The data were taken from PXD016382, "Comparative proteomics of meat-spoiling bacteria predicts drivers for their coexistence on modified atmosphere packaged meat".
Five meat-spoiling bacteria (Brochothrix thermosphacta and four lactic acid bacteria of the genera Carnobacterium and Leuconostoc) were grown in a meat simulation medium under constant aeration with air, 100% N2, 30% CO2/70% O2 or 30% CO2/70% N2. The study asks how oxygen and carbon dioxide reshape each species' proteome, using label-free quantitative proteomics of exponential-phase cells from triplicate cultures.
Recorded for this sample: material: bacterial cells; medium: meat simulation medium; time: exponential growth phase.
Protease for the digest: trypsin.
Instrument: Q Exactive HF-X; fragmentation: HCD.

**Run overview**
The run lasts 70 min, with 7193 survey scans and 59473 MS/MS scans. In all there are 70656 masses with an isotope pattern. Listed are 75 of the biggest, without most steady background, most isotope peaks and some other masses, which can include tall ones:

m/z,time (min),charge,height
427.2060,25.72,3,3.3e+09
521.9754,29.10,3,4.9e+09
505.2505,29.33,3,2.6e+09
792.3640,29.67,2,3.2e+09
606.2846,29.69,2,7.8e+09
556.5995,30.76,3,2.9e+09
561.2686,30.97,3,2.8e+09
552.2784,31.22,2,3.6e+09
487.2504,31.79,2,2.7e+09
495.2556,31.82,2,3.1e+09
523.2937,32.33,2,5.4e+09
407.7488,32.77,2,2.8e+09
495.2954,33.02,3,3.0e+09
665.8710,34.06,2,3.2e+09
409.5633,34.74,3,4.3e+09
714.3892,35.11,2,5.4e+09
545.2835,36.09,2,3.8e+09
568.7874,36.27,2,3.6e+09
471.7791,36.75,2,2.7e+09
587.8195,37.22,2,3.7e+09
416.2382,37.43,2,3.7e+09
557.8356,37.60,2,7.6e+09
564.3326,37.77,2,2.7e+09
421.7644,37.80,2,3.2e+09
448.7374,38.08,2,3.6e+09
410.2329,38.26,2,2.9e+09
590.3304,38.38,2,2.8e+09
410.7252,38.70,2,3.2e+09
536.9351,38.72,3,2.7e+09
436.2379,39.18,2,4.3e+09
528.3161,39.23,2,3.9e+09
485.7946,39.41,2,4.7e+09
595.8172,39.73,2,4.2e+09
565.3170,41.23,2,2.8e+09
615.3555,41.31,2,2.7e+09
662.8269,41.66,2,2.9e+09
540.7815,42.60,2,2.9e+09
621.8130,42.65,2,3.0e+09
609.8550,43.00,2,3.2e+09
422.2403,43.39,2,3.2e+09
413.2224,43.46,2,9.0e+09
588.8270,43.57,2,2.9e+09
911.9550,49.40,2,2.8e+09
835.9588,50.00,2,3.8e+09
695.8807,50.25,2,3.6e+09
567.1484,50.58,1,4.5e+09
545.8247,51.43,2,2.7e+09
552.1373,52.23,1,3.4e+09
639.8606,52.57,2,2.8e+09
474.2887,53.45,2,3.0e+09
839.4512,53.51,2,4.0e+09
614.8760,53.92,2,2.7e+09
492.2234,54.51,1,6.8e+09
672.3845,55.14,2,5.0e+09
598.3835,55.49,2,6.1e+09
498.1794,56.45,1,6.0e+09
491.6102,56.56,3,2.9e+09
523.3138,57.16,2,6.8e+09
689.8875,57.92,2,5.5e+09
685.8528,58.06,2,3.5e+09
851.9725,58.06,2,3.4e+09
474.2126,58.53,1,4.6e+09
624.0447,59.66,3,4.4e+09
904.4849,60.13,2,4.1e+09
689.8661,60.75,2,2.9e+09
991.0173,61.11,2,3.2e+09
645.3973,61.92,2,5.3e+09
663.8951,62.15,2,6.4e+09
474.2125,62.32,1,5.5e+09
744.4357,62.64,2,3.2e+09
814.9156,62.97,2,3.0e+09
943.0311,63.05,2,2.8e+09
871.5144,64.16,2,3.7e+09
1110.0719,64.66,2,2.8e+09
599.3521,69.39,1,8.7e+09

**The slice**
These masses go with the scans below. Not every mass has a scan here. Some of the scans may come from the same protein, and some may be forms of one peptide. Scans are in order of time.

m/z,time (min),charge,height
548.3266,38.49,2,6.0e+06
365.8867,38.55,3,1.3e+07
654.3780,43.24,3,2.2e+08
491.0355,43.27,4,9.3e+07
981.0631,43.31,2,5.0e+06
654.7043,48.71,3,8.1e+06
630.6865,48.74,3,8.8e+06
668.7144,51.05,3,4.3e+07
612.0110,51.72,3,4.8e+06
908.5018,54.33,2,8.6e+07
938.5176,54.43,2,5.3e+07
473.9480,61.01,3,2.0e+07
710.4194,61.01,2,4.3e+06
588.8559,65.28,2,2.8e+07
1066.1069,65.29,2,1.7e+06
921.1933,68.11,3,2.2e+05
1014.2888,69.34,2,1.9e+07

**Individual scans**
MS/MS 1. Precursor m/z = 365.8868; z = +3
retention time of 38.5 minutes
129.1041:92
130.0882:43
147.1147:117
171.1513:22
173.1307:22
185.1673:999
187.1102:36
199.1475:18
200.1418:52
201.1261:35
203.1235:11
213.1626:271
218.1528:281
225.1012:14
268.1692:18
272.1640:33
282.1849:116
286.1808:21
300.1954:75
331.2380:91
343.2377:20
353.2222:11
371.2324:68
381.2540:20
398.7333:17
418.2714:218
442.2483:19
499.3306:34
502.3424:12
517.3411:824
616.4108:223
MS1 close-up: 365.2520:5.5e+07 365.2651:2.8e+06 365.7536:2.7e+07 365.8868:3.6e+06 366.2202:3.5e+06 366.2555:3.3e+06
Assignments:
ion	m/z
y1 +K	147.1147
y6^2	398.7333
y7^2 +S	442.2483
b2 +LV	213.1626
b3 +S	300.1954
y1-H2O	129.1041
y1-NH3	130.0882
b3-H2O	282.1849
a2	185.1673
int(VS)	187.1102
int(SH)	225.1012
Proposed peptide: LVSHNWVLK - 0.90
From: Thiol reductant ABC exporter subunit CydC (cydC, A0A7Z8G5G8)
Likely co-fragmented peptide: LVVSIAK/2 at m/z 365.25, with y2 218.1528, y3 331.2380, y4 418.2714, y5 517.3411, y6 616.4108

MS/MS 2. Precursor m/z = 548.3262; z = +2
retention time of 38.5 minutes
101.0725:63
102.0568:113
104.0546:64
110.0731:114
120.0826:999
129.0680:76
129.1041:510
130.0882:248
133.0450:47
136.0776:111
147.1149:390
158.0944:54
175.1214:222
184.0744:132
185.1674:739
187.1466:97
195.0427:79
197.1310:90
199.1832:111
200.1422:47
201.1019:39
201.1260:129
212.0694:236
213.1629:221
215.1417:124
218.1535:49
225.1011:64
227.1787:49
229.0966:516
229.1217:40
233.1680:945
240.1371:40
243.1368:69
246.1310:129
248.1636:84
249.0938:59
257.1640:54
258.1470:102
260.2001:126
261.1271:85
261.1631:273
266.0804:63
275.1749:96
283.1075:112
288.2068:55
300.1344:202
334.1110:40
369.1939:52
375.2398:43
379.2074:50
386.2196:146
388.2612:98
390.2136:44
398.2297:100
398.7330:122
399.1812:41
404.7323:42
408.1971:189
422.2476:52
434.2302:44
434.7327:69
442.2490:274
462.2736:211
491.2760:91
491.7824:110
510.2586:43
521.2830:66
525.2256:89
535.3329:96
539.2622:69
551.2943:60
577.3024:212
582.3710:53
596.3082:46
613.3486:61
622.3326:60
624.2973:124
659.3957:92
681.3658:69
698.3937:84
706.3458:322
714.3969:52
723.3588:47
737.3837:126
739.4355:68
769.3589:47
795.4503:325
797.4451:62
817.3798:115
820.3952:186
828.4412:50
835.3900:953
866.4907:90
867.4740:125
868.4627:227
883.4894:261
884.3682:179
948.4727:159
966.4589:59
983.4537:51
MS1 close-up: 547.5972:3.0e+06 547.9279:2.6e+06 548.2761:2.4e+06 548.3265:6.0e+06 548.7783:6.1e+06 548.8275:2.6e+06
The same neutral mass as scan 1, at another charge and at about the same time. Shared peaks include that scan's b2, y1, y6^2 and y7^2.
Assignments:
ion	m/z
y1 +K	147.1149
y2 +L	260.2001
y5 +NWV	659.3957
y6^2 +H	398.7330
y7 +S	883.4894
y7^2	442.2490
y8^2 +V	491.7824
b2 +LV	213.1629
b5 +SHN	551.2943
b6 +W	737.3837
b6^2	369.1939
y1-H2O	129.1041
y1-NH3	130.0882
y6-NH3^2	390.2136
a2	185.1674
int(SHNW)	525.2256
imm H	110.0731
Proposed peptide: LVSHNWVLK - 0.99
From: Thiol reductant ABC exporter subunit CydC (cydC, A0A7Z8G5G8)

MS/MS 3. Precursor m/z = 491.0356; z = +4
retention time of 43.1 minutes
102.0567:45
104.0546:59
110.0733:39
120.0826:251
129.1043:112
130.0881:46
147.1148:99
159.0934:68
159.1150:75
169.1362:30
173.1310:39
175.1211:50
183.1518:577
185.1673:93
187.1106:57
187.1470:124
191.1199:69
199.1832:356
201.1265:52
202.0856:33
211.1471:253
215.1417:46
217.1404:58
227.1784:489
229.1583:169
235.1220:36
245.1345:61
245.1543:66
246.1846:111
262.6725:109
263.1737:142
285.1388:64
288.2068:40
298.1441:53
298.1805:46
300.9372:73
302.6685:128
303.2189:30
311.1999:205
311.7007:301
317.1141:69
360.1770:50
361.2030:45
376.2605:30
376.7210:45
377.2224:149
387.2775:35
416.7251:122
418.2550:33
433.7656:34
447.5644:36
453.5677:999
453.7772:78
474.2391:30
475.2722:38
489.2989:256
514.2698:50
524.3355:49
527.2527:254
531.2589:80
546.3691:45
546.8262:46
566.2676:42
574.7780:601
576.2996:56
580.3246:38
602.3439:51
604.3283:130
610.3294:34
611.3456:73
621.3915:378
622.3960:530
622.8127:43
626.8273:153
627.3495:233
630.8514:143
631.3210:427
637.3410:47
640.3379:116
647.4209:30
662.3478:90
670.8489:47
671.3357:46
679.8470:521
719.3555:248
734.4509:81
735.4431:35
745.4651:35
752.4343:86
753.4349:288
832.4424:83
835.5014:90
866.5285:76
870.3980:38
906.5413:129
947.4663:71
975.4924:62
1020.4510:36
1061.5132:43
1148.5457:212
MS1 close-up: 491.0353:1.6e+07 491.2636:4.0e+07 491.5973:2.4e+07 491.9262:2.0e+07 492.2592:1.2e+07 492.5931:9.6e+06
Assignments:
ion	m/z
y1 +K	147.1148
y3 +TK	376.2605
y5 +GL	546.3691
y6 +T	647.4209
y7 +S	734.4509
y8 +T	835.5014
y8^2	418.2550
y9 +A	906.5413
y9^2	453.7772
y11^2 +SV	546.8262
y12^2 +E	611.3456
b5	514.2698
b6 +L	627.3495
y1-H2O	129.1043
y1-NH3	130.0881
y12-H2O^2	602.3439
b6-NH3	610.3294
imm E	102.0567
Proposed peptide: ANKAELIESVATSTGLTKK - 0.90
From: DNA-binding protein HU (CKN69_10455, A0A2R8A0F1)
Likely co-fragmented peptide: IPISNDLDDWRK/3 at m/z 491.26, with b2 211.1471, y2 303.2189, y3 489.2989, y4 604.3283, b6 640.3379, y5 719.3555, y6 832.4424, y7 947.4663, y8 1061.5132, y9 1148.5457

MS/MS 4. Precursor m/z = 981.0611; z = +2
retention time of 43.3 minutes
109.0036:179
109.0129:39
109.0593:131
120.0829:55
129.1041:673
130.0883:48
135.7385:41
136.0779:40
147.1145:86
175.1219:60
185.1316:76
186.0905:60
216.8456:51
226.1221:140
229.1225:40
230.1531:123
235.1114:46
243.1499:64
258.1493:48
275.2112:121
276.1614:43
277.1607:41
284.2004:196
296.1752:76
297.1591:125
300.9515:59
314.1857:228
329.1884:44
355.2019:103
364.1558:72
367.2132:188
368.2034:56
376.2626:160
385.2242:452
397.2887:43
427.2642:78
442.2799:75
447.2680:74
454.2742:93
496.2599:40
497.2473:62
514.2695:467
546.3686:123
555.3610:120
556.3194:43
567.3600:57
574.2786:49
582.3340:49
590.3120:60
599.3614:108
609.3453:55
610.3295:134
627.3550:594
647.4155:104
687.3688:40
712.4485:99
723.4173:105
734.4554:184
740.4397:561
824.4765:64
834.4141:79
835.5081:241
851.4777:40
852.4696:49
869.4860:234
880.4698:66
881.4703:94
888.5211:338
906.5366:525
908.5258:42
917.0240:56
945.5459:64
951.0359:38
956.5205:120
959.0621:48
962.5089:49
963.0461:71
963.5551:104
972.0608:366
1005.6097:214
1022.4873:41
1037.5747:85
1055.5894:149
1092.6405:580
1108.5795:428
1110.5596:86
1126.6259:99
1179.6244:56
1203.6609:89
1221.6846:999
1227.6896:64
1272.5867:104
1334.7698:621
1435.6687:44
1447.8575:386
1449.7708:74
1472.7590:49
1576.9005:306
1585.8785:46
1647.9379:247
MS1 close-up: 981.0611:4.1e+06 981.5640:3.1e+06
Same neutral mass as scan 3, in a different charge state and at about the same time. Shared peaks include that scan's b5, b6, y1, y3, y5, y6, y7 and y9.
Assignments:
ion	m/z
y1 +K	147.1145
y2 +K	275.2112
y3 +T	376.2626
y5 +GL	546.3686
y6 +T	647.4155
y7 +S	734.4554
y9 +AT	906.5366
y10 +V	1005.6097
y11 +S	1092.6405
y12 +E	1221.6846
y13 +I	1334.7698
y14 +L	1447.8575
y15 +E	1576.9005
y16 +A	1647.9379
y16^2	824.4765
y17^2 +K	888.5211
y18^2 +N	945.5459
b2 +AN	186.0905
b3 +K	314.1857
b4 +A	385.2242
b5 +E	514.2695
b6 +L	627.3550
b7 +I	740.4397
b8 +E	869.4860
b9 +S	956.5205
b10 +V	1055.5894
b11 +A	1126.6259
b16	1585.8785
y1-H2O	129.1041
y1-NH3	130.0883
b3-H2O	296.1752
b3-NH3	297.1591
b4-H2O	367.2132
b5-H2O	496.2599
b5-NH3	497.2473
b6-H2O	609.3453
b6-NH3	610.3295
b7-NH3	723.4173
b8-H2O	851.4777
b10-H2O	1037.5747
a6	599.3614
a7	712.4485
p-H2O^2	972.0608
int(TK)	230.1531
int(NK)	243.1499
int(SVA)	258.1493
int(KAE)	329.1884
int(AELI)	427.2642
Proposed peptide: ANKAELIESVATSTGLTKK - 0.99
From: DNA-binding protein HU (CKN69_10455, A0A2R8A0F1)

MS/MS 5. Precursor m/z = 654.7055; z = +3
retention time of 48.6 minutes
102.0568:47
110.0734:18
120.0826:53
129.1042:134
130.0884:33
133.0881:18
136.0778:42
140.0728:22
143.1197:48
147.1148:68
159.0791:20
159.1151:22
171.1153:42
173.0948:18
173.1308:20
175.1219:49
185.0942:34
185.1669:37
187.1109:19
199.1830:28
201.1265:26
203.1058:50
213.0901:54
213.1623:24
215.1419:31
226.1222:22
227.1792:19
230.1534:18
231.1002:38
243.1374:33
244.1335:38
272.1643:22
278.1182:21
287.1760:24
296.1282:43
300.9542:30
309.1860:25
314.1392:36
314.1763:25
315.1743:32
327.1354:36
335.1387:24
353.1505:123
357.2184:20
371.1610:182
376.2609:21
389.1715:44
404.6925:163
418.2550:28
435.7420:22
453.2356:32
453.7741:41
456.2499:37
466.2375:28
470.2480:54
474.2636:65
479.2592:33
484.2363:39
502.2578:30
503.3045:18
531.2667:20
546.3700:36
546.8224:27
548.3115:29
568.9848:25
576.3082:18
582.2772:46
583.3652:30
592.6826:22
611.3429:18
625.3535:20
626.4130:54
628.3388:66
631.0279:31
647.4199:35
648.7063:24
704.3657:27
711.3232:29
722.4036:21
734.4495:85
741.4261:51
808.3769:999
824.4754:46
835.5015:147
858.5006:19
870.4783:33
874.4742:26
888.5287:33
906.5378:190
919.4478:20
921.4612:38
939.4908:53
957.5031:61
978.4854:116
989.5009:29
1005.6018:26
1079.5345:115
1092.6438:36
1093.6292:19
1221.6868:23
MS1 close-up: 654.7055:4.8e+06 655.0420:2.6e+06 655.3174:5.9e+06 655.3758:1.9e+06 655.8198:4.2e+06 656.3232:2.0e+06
Relative to scan 3, this peptide measures about 0.98 Da heavier. Recurring here: that scan's y6, y7, y8, y8^2, y9, y9^2, y11^2 and y12^2. Moved by the same mass: scan 3's b6 to 628.3388.
Assignments:
ion	m/z
y1 +K	147.1148
y3 +TK	376.2609
y5 +GL	546.3700
y6 +T	647.4199
y7 +S	734.4495
y8 +T	835.5015
y8^2	418.2550
y9 +A	906.5378
y9^2	453.7741
y10 +V	1005.6018
y10^2	503.3045
y11 +S	1092.6438
y11^2	546.8224
y12 +E	1221.6868
y12^2	611.3429
y16^2	824.4754
y17^3 +K	592.6826
y18^3 +N(+0.98)	631.0279
b3 +AN(+0.98)K	315.1743
b6 +AEL	628.3388
b7 +I	741.4261
b8 +E	870.4783
b8^2	435.7420
b9 +S	957.5031
b9^2	479.2592
y1-H2O	129.1042
y1-NH3	130.0884
y9-H2O	888.5287
b4-NH3^2	185.0942
b9-H2O	939.4908
b9-H2O^2	470.2480
a2	159.0791
a3	287.1760
p-H2O^3	648.7063
int(VAT)	272.1643
int(AEL)	314.1763
imm E	102.0568
Proposed peptide: AN(+0.98)KAELIESVATSTGLTKK - 0.95
From: DNA-binding protein HU (CKN69_10455, A0A2R8A0F1)

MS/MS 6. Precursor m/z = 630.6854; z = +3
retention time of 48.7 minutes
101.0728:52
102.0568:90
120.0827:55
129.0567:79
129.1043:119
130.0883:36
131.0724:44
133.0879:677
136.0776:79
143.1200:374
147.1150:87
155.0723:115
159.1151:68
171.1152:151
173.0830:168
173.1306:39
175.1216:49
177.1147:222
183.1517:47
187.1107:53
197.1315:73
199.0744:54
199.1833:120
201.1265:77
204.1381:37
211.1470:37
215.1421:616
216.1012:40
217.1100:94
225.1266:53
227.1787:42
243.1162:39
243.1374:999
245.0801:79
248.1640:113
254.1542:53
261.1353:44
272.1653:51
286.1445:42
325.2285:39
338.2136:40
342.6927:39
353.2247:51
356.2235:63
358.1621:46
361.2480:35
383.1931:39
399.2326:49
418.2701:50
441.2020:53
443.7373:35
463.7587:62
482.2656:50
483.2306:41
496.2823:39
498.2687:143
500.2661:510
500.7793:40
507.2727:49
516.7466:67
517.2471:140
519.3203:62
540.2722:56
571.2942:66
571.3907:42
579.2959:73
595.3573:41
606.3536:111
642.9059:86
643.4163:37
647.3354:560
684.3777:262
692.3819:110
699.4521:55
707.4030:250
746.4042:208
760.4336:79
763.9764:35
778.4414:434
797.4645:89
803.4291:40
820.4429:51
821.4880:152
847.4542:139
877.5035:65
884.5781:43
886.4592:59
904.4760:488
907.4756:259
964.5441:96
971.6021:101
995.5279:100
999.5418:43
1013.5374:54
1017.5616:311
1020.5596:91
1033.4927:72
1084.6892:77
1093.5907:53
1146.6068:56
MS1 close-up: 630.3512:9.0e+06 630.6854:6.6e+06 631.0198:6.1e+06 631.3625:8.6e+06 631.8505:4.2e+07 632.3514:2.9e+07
Assignments:
ion	m/z
y1 +K	147.1150
y2 +T	248.1640
y3 +L	361.2480
y4 +G	418.2701
y5 +T	519.3203
y6 +S	606.3536
y7 +T	707.4030
y8 +A	778.4414
y9 +V	877.5035
y10 +S	964.5441
y11 +E	1093.5907
b5	571.2942
b5^2	286.1445
b6 +L	684.3777
b6^2	342.6927
b7 +I	797.4645
b7^2	399.2326
b8^2 +E	463.7587
b9 +S	1013.5374
b9^2	507.2727
y1-H2O	129.1043
y1-NH3	130.0883
y4-NH3^2	201.1265
y8-H2O	760.4336
b9-H2O	995.5279
b9-H2O^2	498.2687
int(VAT-H2O)	254.1542
int(VAT)	272.1653
int(LIE-H2O)	338.2136
int(LIE)	356.2235
imm E	102.0568
Proposed peptide: ANKAE(+57.02)LIESVATSTGLTK - 0.50; else ANK(+57.02)AELIESVATSTGLTK - 0.20
These differ only in where the modification sits.
From: DNA-binding protein HU (CKN69_10455, A0A2R8A0F1), if the peptide is right

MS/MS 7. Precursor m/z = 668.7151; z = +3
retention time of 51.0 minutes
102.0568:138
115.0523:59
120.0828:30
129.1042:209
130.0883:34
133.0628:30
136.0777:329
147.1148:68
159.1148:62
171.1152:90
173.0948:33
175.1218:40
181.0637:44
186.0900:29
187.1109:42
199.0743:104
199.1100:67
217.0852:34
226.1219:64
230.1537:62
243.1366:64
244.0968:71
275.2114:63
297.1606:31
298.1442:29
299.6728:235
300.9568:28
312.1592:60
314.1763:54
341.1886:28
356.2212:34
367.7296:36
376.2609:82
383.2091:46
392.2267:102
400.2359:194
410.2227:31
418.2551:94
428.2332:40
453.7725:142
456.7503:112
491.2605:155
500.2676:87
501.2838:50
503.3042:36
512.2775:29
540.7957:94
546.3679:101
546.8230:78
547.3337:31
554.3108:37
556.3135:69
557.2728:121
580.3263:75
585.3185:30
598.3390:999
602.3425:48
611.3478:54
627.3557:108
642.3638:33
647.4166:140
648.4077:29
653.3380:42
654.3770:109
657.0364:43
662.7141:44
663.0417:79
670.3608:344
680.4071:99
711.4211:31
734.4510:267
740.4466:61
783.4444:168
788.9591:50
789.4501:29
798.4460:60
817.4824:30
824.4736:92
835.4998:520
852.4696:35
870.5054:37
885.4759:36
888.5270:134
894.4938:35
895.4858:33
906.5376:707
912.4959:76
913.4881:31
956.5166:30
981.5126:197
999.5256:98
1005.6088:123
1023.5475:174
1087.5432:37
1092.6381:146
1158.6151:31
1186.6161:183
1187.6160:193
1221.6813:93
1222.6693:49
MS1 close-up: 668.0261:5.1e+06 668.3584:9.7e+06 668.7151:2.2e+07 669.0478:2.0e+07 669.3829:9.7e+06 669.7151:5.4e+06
Against scan 3, the neutral mass is about 43.01 Da heavier. Shared peaks include scan 3's y6, y7, y8, y8^2, y9, y9^2, y11^2 and y12^2. Moved by the same mass: scan 3's b5 to 557.2728, b6 to 670.3608.
Assignments:
ion	m/z
y1 +K	147.1148
y2 +K	275.2114
y3 +T	376.2609
y5 +GL	546.3679
y6 +T	647.4166
y7 +S	734.4510
y7^2	367.7296
y8 +T	835.4998
y8^2	418.2551
y9 +A	906.5376
y9^2	453.7725
y10 +V	1005.6088
y10^2	503.3042
y11 +S	1092.6381
y11^2	546.8230
y12 +E	1221.6813
y12^2	611.3478
y15^2 +ELI	788.9591
y16^2 +A	824.4736
y17^2 +K	888.5270
b1 +(+43.01)-A	115.0523
b4 +NKA	428.2332
b5 +E	557.2728
b6 +L	670.3608
b7 +I	783.4444
b7^2	392.2267
b8 +E	912.4959
b8^2	456.7503
b9 +S	999.5256
b9^2	500.2676
b11^2 +VA	585.3185
y1-H2O	129.1042
y1-NH3	130.0883
y8-H2O	817.4824
y12-H2O^2	602.3425
b4-H2O	410.2227
b6-NH3	653.3380
b9-H2O	981.5126
b9-H2O^2	491.2605
b10-H2O^2	540.7957
a4	400.2359
a6	642.3638
p-H2O^3	662.7141
p-NH3^3	663.0417
int(SV-CO)	159.1148
int(VA)	171.1152
int(AT)	173.0948
int(SV)	187.1109
int(ES-H2O)	199.0743
int(ES)	217.0852
int(TK)	230.1537
int(EL)	243.1366
int(AEL)	314.1763
int(ELI)	356.2212
imm E	102.0568
Proposed peptide: (+43.01)-ANKAELIESVATSTGLTKK - 0.75
From: DNA-binding protein HU (CKN69_10455, A0A2R8A0F1), if the peptide is right

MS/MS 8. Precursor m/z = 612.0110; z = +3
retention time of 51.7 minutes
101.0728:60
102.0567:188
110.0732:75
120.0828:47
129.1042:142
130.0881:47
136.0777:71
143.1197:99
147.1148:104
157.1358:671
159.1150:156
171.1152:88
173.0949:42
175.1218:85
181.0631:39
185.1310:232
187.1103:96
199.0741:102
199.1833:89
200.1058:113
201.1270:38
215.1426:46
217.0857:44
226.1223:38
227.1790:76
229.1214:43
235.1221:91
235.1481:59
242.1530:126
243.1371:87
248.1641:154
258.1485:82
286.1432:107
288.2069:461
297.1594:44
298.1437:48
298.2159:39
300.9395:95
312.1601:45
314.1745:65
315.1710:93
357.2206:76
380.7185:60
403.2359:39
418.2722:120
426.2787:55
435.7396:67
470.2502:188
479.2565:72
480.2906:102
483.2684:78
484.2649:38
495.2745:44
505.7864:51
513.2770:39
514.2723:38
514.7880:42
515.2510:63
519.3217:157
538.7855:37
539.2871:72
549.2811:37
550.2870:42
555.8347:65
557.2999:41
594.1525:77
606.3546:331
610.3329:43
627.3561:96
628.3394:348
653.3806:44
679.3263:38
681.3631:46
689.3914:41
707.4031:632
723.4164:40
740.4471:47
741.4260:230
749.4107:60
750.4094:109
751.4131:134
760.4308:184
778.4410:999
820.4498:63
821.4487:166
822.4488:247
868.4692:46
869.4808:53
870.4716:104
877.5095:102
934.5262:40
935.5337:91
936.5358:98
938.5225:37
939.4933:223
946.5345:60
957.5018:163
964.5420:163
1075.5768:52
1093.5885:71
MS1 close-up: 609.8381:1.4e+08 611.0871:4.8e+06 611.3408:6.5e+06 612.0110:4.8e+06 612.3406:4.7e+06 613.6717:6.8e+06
Relative to scan 5, this peptide measures about 128.08 Da lighter. Shared peaks include that scan's b3, b6, b7, b8, b8^2, b9, b9^2 and y1. Shifted by that mass: scan 5's y7 to 606.3546 (y6 here), y8 to 707.4031 (y7 here), y9 to 778.4410 (y8 here), y10 to 877.5095 (y9 here), y11 to 964.5420 (y10 here).
Assignments:
ion	m/z
y1 +K	147.1148
y2 +T	248.1641
y4 +GL	418.2722
y5 +T	519.3217
y6 +S	606.3546
y7 +T	707.4031
y8 +A	778.4410
y9 +V	877.5095
y10 +S	964.5420
y11 +E	1093.5885
b3 +AN(+0.98)K	315.1710
b5 +AE	515.2510
b6 +L	628.3394
b7 +I	741.4260
b8 +E	870.4716
b8^2	435.7396
b9 +S	957.5018
b9^2	479.2565
y1-H2O	129.1042
y1-NH3	130.0881
y4-NH3^2	201.1270
y7-H2O	689.3914
y8-H2O	760.4308
y8-H2O^2	380.7185
y10-H2O	946.5345
y11-H2O	1075.5768
y11-NH3^2	538.7855
y15-H2O^2	751.4131
b3-H2O	297.1594
b3-NH3	298.1437
b6-H2O	610.3329
b7-H2O	723.4164
b9-H2O	939.4933
b9-H2O^2	470.2502
int(VA-CO)	143.1197
int(SV-CO)	159.1150
int(VA)	171.1152
int(AT)	173.0949
int(SV)	187.1103
int(ES-H2O)	199.0741
int(LI-CO)	199.1833
int(LT)	215.1426
int(ES)	217.0857
int(LI)	227.1790
int(EL)	243.1371
int(SVA)	258.1485
int(AEL)	314.1745
imm E	102.0567
Proposed peptide: AN(+0.98)KAELIESVATSTGLTK - 0.85
From: DNA-binding protein HU (CKN69_10455, A0A2R8A0F1)

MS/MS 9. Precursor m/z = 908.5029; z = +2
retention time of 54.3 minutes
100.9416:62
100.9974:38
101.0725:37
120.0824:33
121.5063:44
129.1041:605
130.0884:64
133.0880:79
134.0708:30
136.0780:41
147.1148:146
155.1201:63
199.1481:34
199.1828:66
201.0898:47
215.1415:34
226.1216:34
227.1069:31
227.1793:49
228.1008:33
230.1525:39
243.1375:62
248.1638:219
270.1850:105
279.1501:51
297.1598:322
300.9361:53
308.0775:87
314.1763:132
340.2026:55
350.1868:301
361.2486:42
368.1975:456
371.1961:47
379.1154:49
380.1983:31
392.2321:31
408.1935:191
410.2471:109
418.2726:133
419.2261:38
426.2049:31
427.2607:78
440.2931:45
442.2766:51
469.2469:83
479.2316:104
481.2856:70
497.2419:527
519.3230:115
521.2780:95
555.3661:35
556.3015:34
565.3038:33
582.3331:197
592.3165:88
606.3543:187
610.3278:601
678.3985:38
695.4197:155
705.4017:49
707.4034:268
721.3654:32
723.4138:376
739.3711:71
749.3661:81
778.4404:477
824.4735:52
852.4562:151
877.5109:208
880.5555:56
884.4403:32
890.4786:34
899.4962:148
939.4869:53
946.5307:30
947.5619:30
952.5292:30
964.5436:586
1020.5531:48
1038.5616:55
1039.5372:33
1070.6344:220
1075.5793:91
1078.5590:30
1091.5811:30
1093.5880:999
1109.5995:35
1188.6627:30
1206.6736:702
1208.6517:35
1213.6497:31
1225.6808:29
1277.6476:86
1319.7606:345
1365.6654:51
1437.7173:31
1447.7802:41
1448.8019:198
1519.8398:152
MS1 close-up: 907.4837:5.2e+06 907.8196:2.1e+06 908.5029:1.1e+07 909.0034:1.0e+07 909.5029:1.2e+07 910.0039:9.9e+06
Against scan 8, the neutral mass is about 18.02 Da lighter. The peaks in common include that scan's y4, y5, y6, y7, y8, y9, y10 and y11. Shifted by that mass: scan 8's b3 to 297.1598, b5 to 497.2419, b6 to 610.3278, b7 to 723.4138, b8 to 852.4562.
Assignments:
ion	m/z
y1 +K	147.1148
y2 +T	248.1638
y3 +L	361.2486
y4 +G	418.2726
y5 +T	519.3230
y6 +S	606.3543
y7 +T	707.4034
y8 +A	778.4404
y9 +V	877.5109
y10 +S	964.5436
y11 +E	1093.5880
y12 +I	1206.6736
y13 +L	1319.7606
y14 +E	1448.8019
y15 +A	1519.8398
y16^2 +K	824.4735
b3 +AN(-17.03)K	297.1598
b4 +A	368.1975
b5 +E	497.2419
b6 +L	610.3278
b7 +I	723.4138
b8 +E	852.4562
b9 +S	939.4869
b10 +V	1038.5616
b11 +A	1109.5995
y1-H2O	129.1041
y1-NH3	130.0884
y2-H2O	230.1525
y10-H2O	946.5307
y11-H2O	1075.5793
y12-H2O	1188.6627
b3-H2O	279.1501
b4-H2O	350.1868
b5-H2O	479.2316
b6-H2O	592.3165
b7-H2O	705.4017
b10-H2O	1020.5531
b11-H2O	1091.5811
a4	340.2026
a5	469.2469
a6	582.3331
a7	695.4197
p-H2O^2	899.4962
int(LI-CO)	199.1828
int(AE)	201.0898
int(LT)	215.1415
int(N(-17.03)K)	226.1216
int(LI)	227.1793
int(EL)	243.1375
int(AEL)	314.1763
int(N(-17.03)KAE)	426.2049
int(AELI)	427.2607
Proposed peptide: AN(-17.03)KAELIESVATSTGLTK - 0.75
From: DNA-binding protein HU (CKN69_10455, A0A2R8A0F1), if the peptide is right

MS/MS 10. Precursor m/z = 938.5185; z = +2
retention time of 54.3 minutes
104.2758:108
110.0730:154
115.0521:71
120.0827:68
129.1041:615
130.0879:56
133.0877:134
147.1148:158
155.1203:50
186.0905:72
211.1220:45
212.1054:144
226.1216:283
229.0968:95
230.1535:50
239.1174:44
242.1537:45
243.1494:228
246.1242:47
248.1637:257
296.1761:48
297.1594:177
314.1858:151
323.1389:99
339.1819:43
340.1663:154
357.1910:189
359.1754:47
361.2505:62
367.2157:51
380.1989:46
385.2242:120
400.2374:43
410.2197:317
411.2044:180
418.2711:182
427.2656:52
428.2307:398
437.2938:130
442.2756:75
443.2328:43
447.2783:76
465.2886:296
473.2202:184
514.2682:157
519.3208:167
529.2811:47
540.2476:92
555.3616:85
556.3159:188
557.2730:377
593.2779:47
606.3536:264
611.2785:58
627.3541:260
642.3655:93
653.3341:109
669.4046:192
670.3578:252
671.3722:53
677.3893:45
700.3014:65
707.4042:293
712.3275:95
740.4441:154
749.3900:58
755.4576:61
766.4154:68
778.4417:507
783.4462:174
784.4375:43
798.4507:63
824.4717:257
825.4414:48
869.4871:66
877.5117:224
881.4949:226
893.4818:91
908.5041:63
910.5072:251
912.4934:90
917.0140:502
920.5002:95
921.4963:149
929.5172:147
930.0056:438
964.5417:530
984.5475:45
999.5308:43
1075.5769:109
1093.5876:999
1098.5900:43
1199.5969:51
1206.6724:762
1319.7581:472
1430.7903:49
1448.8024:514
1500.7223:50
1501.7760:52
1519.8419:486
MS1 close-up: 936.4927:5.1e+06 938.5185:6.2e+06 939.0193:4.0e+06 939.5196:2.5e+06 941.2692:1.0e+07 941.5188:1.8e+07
Relative to scan 8, the neutral mass is about 42.01 Da heavier. Shared peaks include scan 8's y4, y5, y6, y7, y8, y9, y10 and y11. Moved by the same mass: that scan's b3 to 357.1910, b5 to 557.2730, b6 to 670.3578, b7 to 783.4462, b8 to 912.4934.
Assignments:
ion	m/z
y1 +K	147.1148
y2 +T	248.1637
y3 +L	361.2505
y4 +G	418.2711
y5 +T	519.3208
y6 +S	606.3536
y7 +T	707.4042
y8 +A	778.4417
y9 +V	877.5117
y10 +S	964.5417
y11 +E	1093.5876
y12 +I	1206.6724
y13 +L	1319.7581
y14 +E	1448.8024
y15 +A	1519.8419
y16^2 +K	824.4717
y17^2 +N	881.4949
b1 +(+43.01)-A	115.0521
b2 +N	229.0968
b3 +K	357.1910
b4 +A	428.2307
b5 +E	557.2730
b6 +L	670.3578
b7 +I	783.4462
b8 +E	912.4934
b9 +S	999.5308
b10 +V	1098.5900
y1-H2O	129.1041
y1-NH3	130.0879
y2-H2O	230.1535
y11-H2O	1075.5769
y14-H2O	1430.7903
b3-H2O	339.1819
b3-NH3	340.1663
b4-H2O	410.2197
b4-NH3	411.2044
b5-NH3	540.2476
b6-NH3	653.3341
b7-NH3	766.4154
b15-H2O^2	749.3900
a4	400.2374
a5	529.2811
a6	642.3655
p-H2O^2	929.5172
p-NH3^2	930.0056
int(NK)	243.1494
int(NKA)	314.1858
int(NKAE)	443.2328
Proposed peptide: (+43.01)-ANKAELIESVATSTGLTK - 0.90
From: DNA-binding protein HU (CKN69_10455, A0A2R8A0F1)

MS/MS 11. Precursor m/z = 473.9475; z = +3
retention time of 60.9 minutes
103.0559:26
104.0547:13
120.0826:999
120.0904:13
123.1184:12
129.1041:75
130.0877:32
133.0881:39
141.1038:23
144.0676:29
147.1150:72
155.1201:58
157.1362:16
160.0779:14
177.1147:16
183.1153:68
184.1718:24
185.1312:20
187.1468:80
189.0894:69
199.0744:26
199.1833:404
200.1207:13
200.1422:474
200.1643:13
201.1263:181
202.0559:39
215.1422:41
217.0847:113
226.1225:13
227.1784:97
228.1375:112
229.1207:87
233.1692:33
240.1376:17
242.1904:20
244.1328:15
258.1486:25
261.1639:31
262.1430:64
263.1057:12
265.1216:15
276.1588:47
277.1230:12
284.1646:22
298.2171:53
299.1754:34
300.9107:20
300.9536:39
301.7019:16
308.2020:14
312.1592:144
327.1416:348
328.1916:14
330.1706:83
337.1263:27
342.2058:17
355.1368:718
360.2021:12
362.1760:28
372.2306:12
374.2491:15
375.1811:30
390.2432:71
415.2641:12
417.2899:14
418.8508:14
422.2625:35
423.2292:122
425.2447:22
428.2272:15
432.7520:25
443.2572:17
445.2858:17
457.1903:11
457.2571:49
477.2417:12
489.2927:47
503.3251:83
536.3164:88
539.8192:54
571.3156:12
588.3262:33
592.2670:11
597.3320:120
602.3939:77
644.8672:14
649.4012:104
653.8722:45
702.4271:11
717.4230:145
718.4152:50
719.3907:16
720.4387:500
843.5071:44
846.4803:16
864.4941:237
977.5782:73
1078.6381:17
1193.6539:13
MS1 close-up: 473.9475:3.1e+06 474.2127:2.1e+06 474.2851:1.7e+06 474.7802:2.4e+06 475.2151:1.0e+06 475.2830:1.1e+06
Assignments:
ion	m/z
y1 +K	147.1150
y2 +D	262.1430
y3 +K	390.2432
y4 +L	503.3251
y5 +V	602.3939
y5^2	301.7019
y6 +D	717.4230
y7 +F	864.4941
y7^2	432.7520
y8 +L	977.5782
y8^2	489.2927
y9 +T	1078.6381
y9^2	539.8192
y10 +D	1193.6539
y10^2	597.3320
y11^2 +L	653.8722
b2 +LL	227.1784
b3 +D	342.2058
b4 +T	443.2572
y1-H2O	129.1041
y1-NH3	130.0877
y2-H2O	244.1328
y3-H2O	372.2306
y7-H2O	846.4803
y10-H2O^2	588.3262
y11-H2O^2	644.8672
b4-H2O	425.2447
a2	199.1833
int(LDT-H2O)	312.1592
int(DVL)	328.1916
int(LDT)	330.1706
int(FDV)	362.1760
int(DTLF)	477.2417
imm F	120.0826
Proposed peptide: LLDTLFDVLKDK - 0.99
From: Thiol reductant ABC exporter subunit CydC (cydC, A0A7Z8G5G8)
Likely co-fragmented peptide: NIALLFEK/2 at m/z 474.29, with b2 228.1375, y2 276.1588, b3 299.1754, y3 423.2292, y4 536.3164, y5 649.4012, y6 720.4387

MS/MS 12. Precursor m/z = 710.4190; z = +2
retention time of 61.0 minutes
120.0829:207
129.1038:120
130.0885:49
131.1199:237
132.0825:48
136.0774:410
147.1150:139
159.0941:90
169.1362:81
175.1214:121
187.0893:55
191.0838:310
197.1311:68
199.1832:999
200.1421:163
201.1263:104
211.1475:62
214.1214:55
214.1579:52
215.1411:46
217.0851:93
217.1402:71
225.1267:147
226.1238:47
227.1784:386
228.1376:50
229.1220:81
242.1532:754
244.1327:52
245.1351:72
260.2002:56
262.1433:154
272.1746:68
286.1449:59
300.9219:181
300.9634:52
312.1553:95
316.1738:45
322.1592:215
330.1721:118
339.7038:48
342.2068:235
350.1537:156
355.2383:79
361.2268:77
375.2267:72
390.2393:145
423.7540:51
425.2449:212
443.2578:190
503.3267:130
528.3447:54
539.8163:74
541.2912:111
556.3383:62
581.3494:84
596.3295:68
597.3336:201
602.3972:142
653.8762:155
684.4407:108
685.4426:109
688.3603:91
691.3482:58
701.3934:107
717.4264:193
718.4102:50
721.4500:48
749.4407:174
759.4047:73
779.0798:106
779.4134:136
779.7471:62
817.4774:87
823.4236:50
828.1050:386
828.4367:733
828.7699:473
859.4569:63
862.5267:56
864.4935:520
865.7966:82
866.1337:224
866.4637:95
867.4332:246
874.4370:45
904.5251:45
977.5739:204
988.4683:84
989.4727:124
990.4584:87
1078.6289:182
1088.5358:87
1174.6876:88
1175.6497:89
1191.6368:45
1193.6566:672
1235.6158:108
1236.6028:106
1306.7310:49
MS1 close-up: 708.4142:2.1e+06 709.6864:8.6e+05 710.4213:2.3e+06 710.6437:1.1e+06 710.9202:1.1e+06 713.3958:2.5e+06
The same neutral mass as scan 11, in a different charge state and at about the same time. Shared peaks include scan 11's y6, y7, y8, y9, y9^2, y10, y10^2 and y11^2.
Assignments:
ion	m/z
y1 +K	147.1150
y2 +D	262.1433
y3 +K	390.2393
y4 +L	503.3267
y5 +V	602.3972
y6 +D	717.4264
y7 +F	864.4935
y8 +L	977.5739
y9 +T	1078.6289
y9^2	539.8163
y10 +D	1193.6566
y10^2	597.3336
y11 +L	1306.7310
y11^2	653.8762
b2 +LL	227.1784
b3 +D	342.2068
b4 +T	443.2578
b5 +L	556.3383
y1-H2O	129.1038
y1-NH3	130.0885
y2-H2O	244.1327
y10-H2O	1175.6497
b4-H2O	425.2449
a2	199.1832
a5	528.3447
int(LDT)	330.1721
imm F	120.0829
Proposed peptide: LLDTLFDVLKDK - 0.99
From: Thiol reductant ABC exporter subunit CydC (cydC, A0A7Z8G5G8)
Likely co-fragmented peptide: YWASLGDVFVNDAFGTAHR/3 at m/z 709.35, with y1 175.1214, b2 350.1537, y5 541.2912, y6 688.3603, y7 759.4047, y9 988.4683

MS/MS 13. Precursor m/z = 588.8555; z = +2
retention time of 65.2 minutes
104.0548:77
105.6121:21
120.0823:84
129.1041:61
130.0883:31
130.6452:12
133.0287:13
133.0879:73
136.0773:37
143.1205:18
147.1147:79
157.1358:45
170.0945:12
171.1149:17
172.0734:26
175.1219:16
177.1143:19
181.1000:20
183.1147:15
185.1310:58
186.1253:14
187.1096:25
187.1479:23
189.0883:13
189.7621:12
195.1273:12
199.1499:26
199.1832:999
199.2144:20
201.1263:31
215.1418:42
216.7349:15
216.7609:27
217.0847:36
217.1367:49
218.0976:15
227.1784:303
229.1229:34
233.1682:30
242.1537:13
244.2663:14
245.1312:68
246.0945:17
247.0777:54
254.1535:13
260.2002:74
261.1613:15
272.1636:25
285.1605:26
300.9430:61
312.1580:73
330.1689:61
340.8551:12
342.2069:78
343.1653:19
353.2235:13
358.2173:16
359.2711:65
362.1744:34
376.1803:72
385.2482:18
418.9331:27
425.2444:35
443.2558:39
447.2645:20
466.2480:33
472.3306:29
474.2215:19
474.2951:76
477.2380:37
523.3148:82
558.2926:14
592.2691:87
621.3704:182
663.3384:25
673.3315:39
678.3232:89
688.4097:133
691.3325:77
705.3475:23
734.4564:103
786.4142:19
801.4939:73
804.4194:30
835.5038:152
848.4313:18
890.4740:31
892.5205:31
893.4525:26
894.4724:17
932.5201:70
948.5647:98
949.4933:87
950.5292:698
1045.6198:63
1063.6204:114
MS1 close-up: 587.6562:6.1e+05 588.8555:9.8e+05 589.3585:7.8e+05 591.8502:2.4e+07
Relative to scan 11, the neutral mass is about 243.12 Da lighter. Shared peaks include that scan's b2, b3, b4 and y1. Moved by the same mass: that scan's y4 to 260.2002 (y2 here), y5 to 359.2711 (y3 here), y6 to 474.2951 (y4 here), y7 to 621.3704 (y5 here), y8 to 734.4564 (y6 here).
Assignments:
ion	m/z
y1 +K	147.1147
y2 +L	260.2002
y3 +V	359.2711
y4 +D	474.2951
y5 +F	621.3704
y6 +L	734.4564
y7 +T	835.5038
y8 +D	950.5292
y9 +L	1063.6204
b2 +LL	227.1784
b3 +D	342.2069
b4 +T	443.2558
y1-H2O	129.1041
y1-NH3	130.0883
y8-H2O	932.5201
b4-H2O	425.2444
a2	199.1832
int(TL-CO)	187.1479
int(DT-CO)	189.0883
int(LD-CO)	201.1263
int(TL)	215.1418
int(DT)	217.0847
int(LD)	229.1229
int(LF-CO)	233.1682
int(LF)	261.1613
int(LDT-H2O)	312.1580
int(LDT)	330.1689
int(FDV)	362.1744
int(DTLF)	477.2380
imm F	120.0823
Proposed peptide: LLDTLFDVLK - 0.99
From: Thiol reductant ABC exporter subunit CydC (cydC, A0A7Z8G5G8)
Likely co-fragmented peptide: MPFITDILAR/2 at m/z 588.83, with y1 175.1219, y4 472.3306, y6 688.4097, y7 801.4939, y8 948.5647, y9 1045.6198

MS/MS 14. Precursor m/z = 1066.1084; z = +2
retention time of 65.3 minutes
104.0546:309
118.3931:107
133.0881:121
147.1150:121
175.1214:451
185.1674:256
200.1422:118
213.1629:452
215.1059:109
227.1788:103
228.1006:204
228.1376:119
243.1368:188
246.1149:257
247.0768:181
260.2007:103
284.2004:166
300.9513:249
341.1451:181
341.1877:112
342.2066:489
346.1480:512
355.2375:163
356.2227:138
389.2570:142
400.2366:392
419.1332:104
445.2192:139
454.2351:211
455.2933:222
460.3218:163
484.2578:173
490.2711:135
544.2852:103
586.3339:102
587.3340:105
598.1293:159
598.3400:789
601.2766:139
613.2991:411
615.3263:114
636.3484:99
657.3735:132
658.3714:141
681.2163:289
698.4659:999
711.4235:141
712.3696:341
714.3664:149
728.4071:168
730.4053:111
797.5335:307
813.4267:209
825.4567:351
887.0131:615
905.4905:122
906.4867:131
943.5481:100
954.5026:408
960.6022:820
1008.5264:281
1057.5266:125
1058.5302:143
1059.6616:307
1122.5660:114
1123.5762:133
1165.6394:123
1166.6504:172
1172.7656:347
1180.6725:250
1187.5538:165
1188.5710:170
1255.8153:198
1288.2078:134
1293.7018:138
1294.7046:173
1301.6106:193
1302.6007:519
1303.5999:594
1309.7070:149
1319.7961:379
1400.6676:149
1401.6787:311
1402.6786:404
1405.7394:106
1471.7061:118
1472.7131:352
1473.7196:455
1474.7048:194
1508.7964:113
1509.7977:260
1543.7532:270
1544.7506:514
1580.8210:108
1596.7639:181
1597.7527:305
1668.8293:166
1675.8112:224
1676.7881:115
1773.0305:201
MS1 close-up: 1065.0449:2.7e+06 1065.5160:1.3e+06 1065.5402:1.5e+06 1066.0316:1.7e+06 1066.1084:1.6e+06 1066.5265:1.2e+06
Assignments:
ion	m/z
y1 +R	175.1214
y3 +LT	389.2570
y6 +PIV	698.4659
y7 +V	797.5335
y8 +Y	960.6022
y9 +V	1059.6616
y10 +L	1172.7656
y11 +M(+15.99)	1319.7961
y15	1773.0305
y15^2	887.0131
y16^2 +L	943.5481
b3 +SAS	246.1149
b3-H2O	228.1006
b4-H2O	341.1877
int(LPEN)	454.2351
int(PENIM(+15.99))	601.2766
imm M	104.0546
Proposed peptide: SASLPENIM(+15.99)LVYVPIVLTR - 0.98
From: Thiol reductant ABC exporter subunit CydC (cydC, A0A7Z8G5G8)

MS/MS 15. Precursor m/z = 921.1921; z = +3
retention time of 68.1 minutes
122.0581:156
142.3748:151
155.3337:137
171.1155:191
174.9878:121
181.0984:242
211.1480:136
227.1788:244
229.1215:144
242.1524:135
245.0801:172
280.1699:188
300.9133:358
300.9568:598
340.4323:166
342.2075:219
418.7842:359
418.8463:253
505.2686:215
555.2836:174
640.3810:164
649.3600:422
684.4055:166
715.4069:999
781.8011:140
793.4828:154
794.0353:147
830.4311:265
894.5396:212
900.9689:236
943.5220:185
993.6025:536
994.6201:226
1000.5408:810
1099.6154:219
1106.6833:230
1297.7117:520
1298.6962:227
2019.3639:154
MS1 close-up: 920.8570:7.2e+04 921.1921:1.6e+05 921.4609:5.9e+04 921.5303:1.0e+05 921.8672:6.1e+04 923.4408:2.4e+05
Assignments:
ion	m/z
y4	505.2686
y6 +PI	715.4069
y7 +D	830.4311
y8 +L	943.5220
y9 +G	1000.5408
y10 +V	1099.6154
y12 +PT	1297.7117
y12^2	649.3600
b2 +IL	227.1788
b6	684.4055
b8 +PI	894.5396
b9 +V	993.6025
b10 +L	1106.6833
int(GL)	171.1155
int(PI)	211.1480
int(LD)	229.1215
int(LQ)	242.1524
int(DE)	245.0801
int(LLD)	342.2075
Proposed peptide: ILLQDTPIVLLDEPTVGLDPITEQK isolated at M+1 - 0.99
From: Thiol reductant ABC exporter subunit CydC (cydC, A0A7Z8G5G8)

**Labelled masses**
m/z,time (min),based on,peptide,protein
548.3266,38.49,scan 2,LVSHNWVLK,cydC
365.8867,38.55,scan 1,LVSHNWVLK,cydC
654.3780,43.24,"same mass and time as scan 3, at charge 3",ANKAELIESVATSTGLTKK,DNA-binding protein HU (A0A2R8A0F1)
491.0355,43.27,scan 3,ANKAELIESVATSTGLTKK,DNA-binding protein HU (A0A2R8A0F1)
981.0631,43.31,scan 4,ANKAELIESVATSTGLTKK,DNA-binding protein HU (A0A2R8A0F1)
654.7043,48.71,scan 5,AN(+0.98)KAELIESVATSTGLTKK,DNA-binding protein HU (A0A2R8A0F1)
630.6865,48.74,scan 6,ANKAE(+57.02)LIESVATSTGLTK (uncertain),"DNA-binding protein HU (A0A2R8A0F1), if the peptide is right"
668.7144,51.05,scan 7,(+43.01)-ANKAELIESVATSTGLTKK (uncertain),"DNA-binding protein HU (A0A2R8A0F1), if the peptide is right"
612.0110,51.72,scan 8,AN(+0.98)KAELIESVATSTGLTK,DNA-binding protein HU (A0A2R8A0F1)
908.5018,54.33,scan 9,AN(-17.03)KAELIESVATSTGLTK (uncertain),"DNA-binding protein HU (A0A2R8A0F1), if the peptide is right"
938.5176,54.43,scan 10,(+43.01)-ANKAELIESVATSTGLTK,DNA-binding protein HU (A0A2R8A0F1)
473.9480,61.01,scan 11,LLDTLFDVLKDK,cydC
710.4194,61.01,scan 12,LLDTLFDVLKDK,cydC
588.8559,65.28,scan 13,LLDTLFDVLK,cydC
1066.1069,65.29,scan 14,SASLPENIM(+15.99)LVYVPIVLTR,cydC
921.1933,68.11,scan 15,ILLQDTPIVLLDEPTVGLDPITEQK isolated at M+1,cydC
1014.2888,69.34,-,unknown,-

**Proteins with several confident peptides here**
- Scans 1, 2, 11, 12, 13, 14 and 15: 5 peptides of Thiol reductant ABC exporter subunit CydC (cydC, A0A7Z8G5G8). These scans cover residues 58-76, 91-99 and 502-538 of its 590 residues.
- Scans 3, 4, 5, 8 and 10: 2 peptides of DNA-binding protein HU (CKN69_10455, A0A2R8A0F1). These scans cover residues 2-20 of its 91 residues. Scans 6, 7 and 9 may belong here too.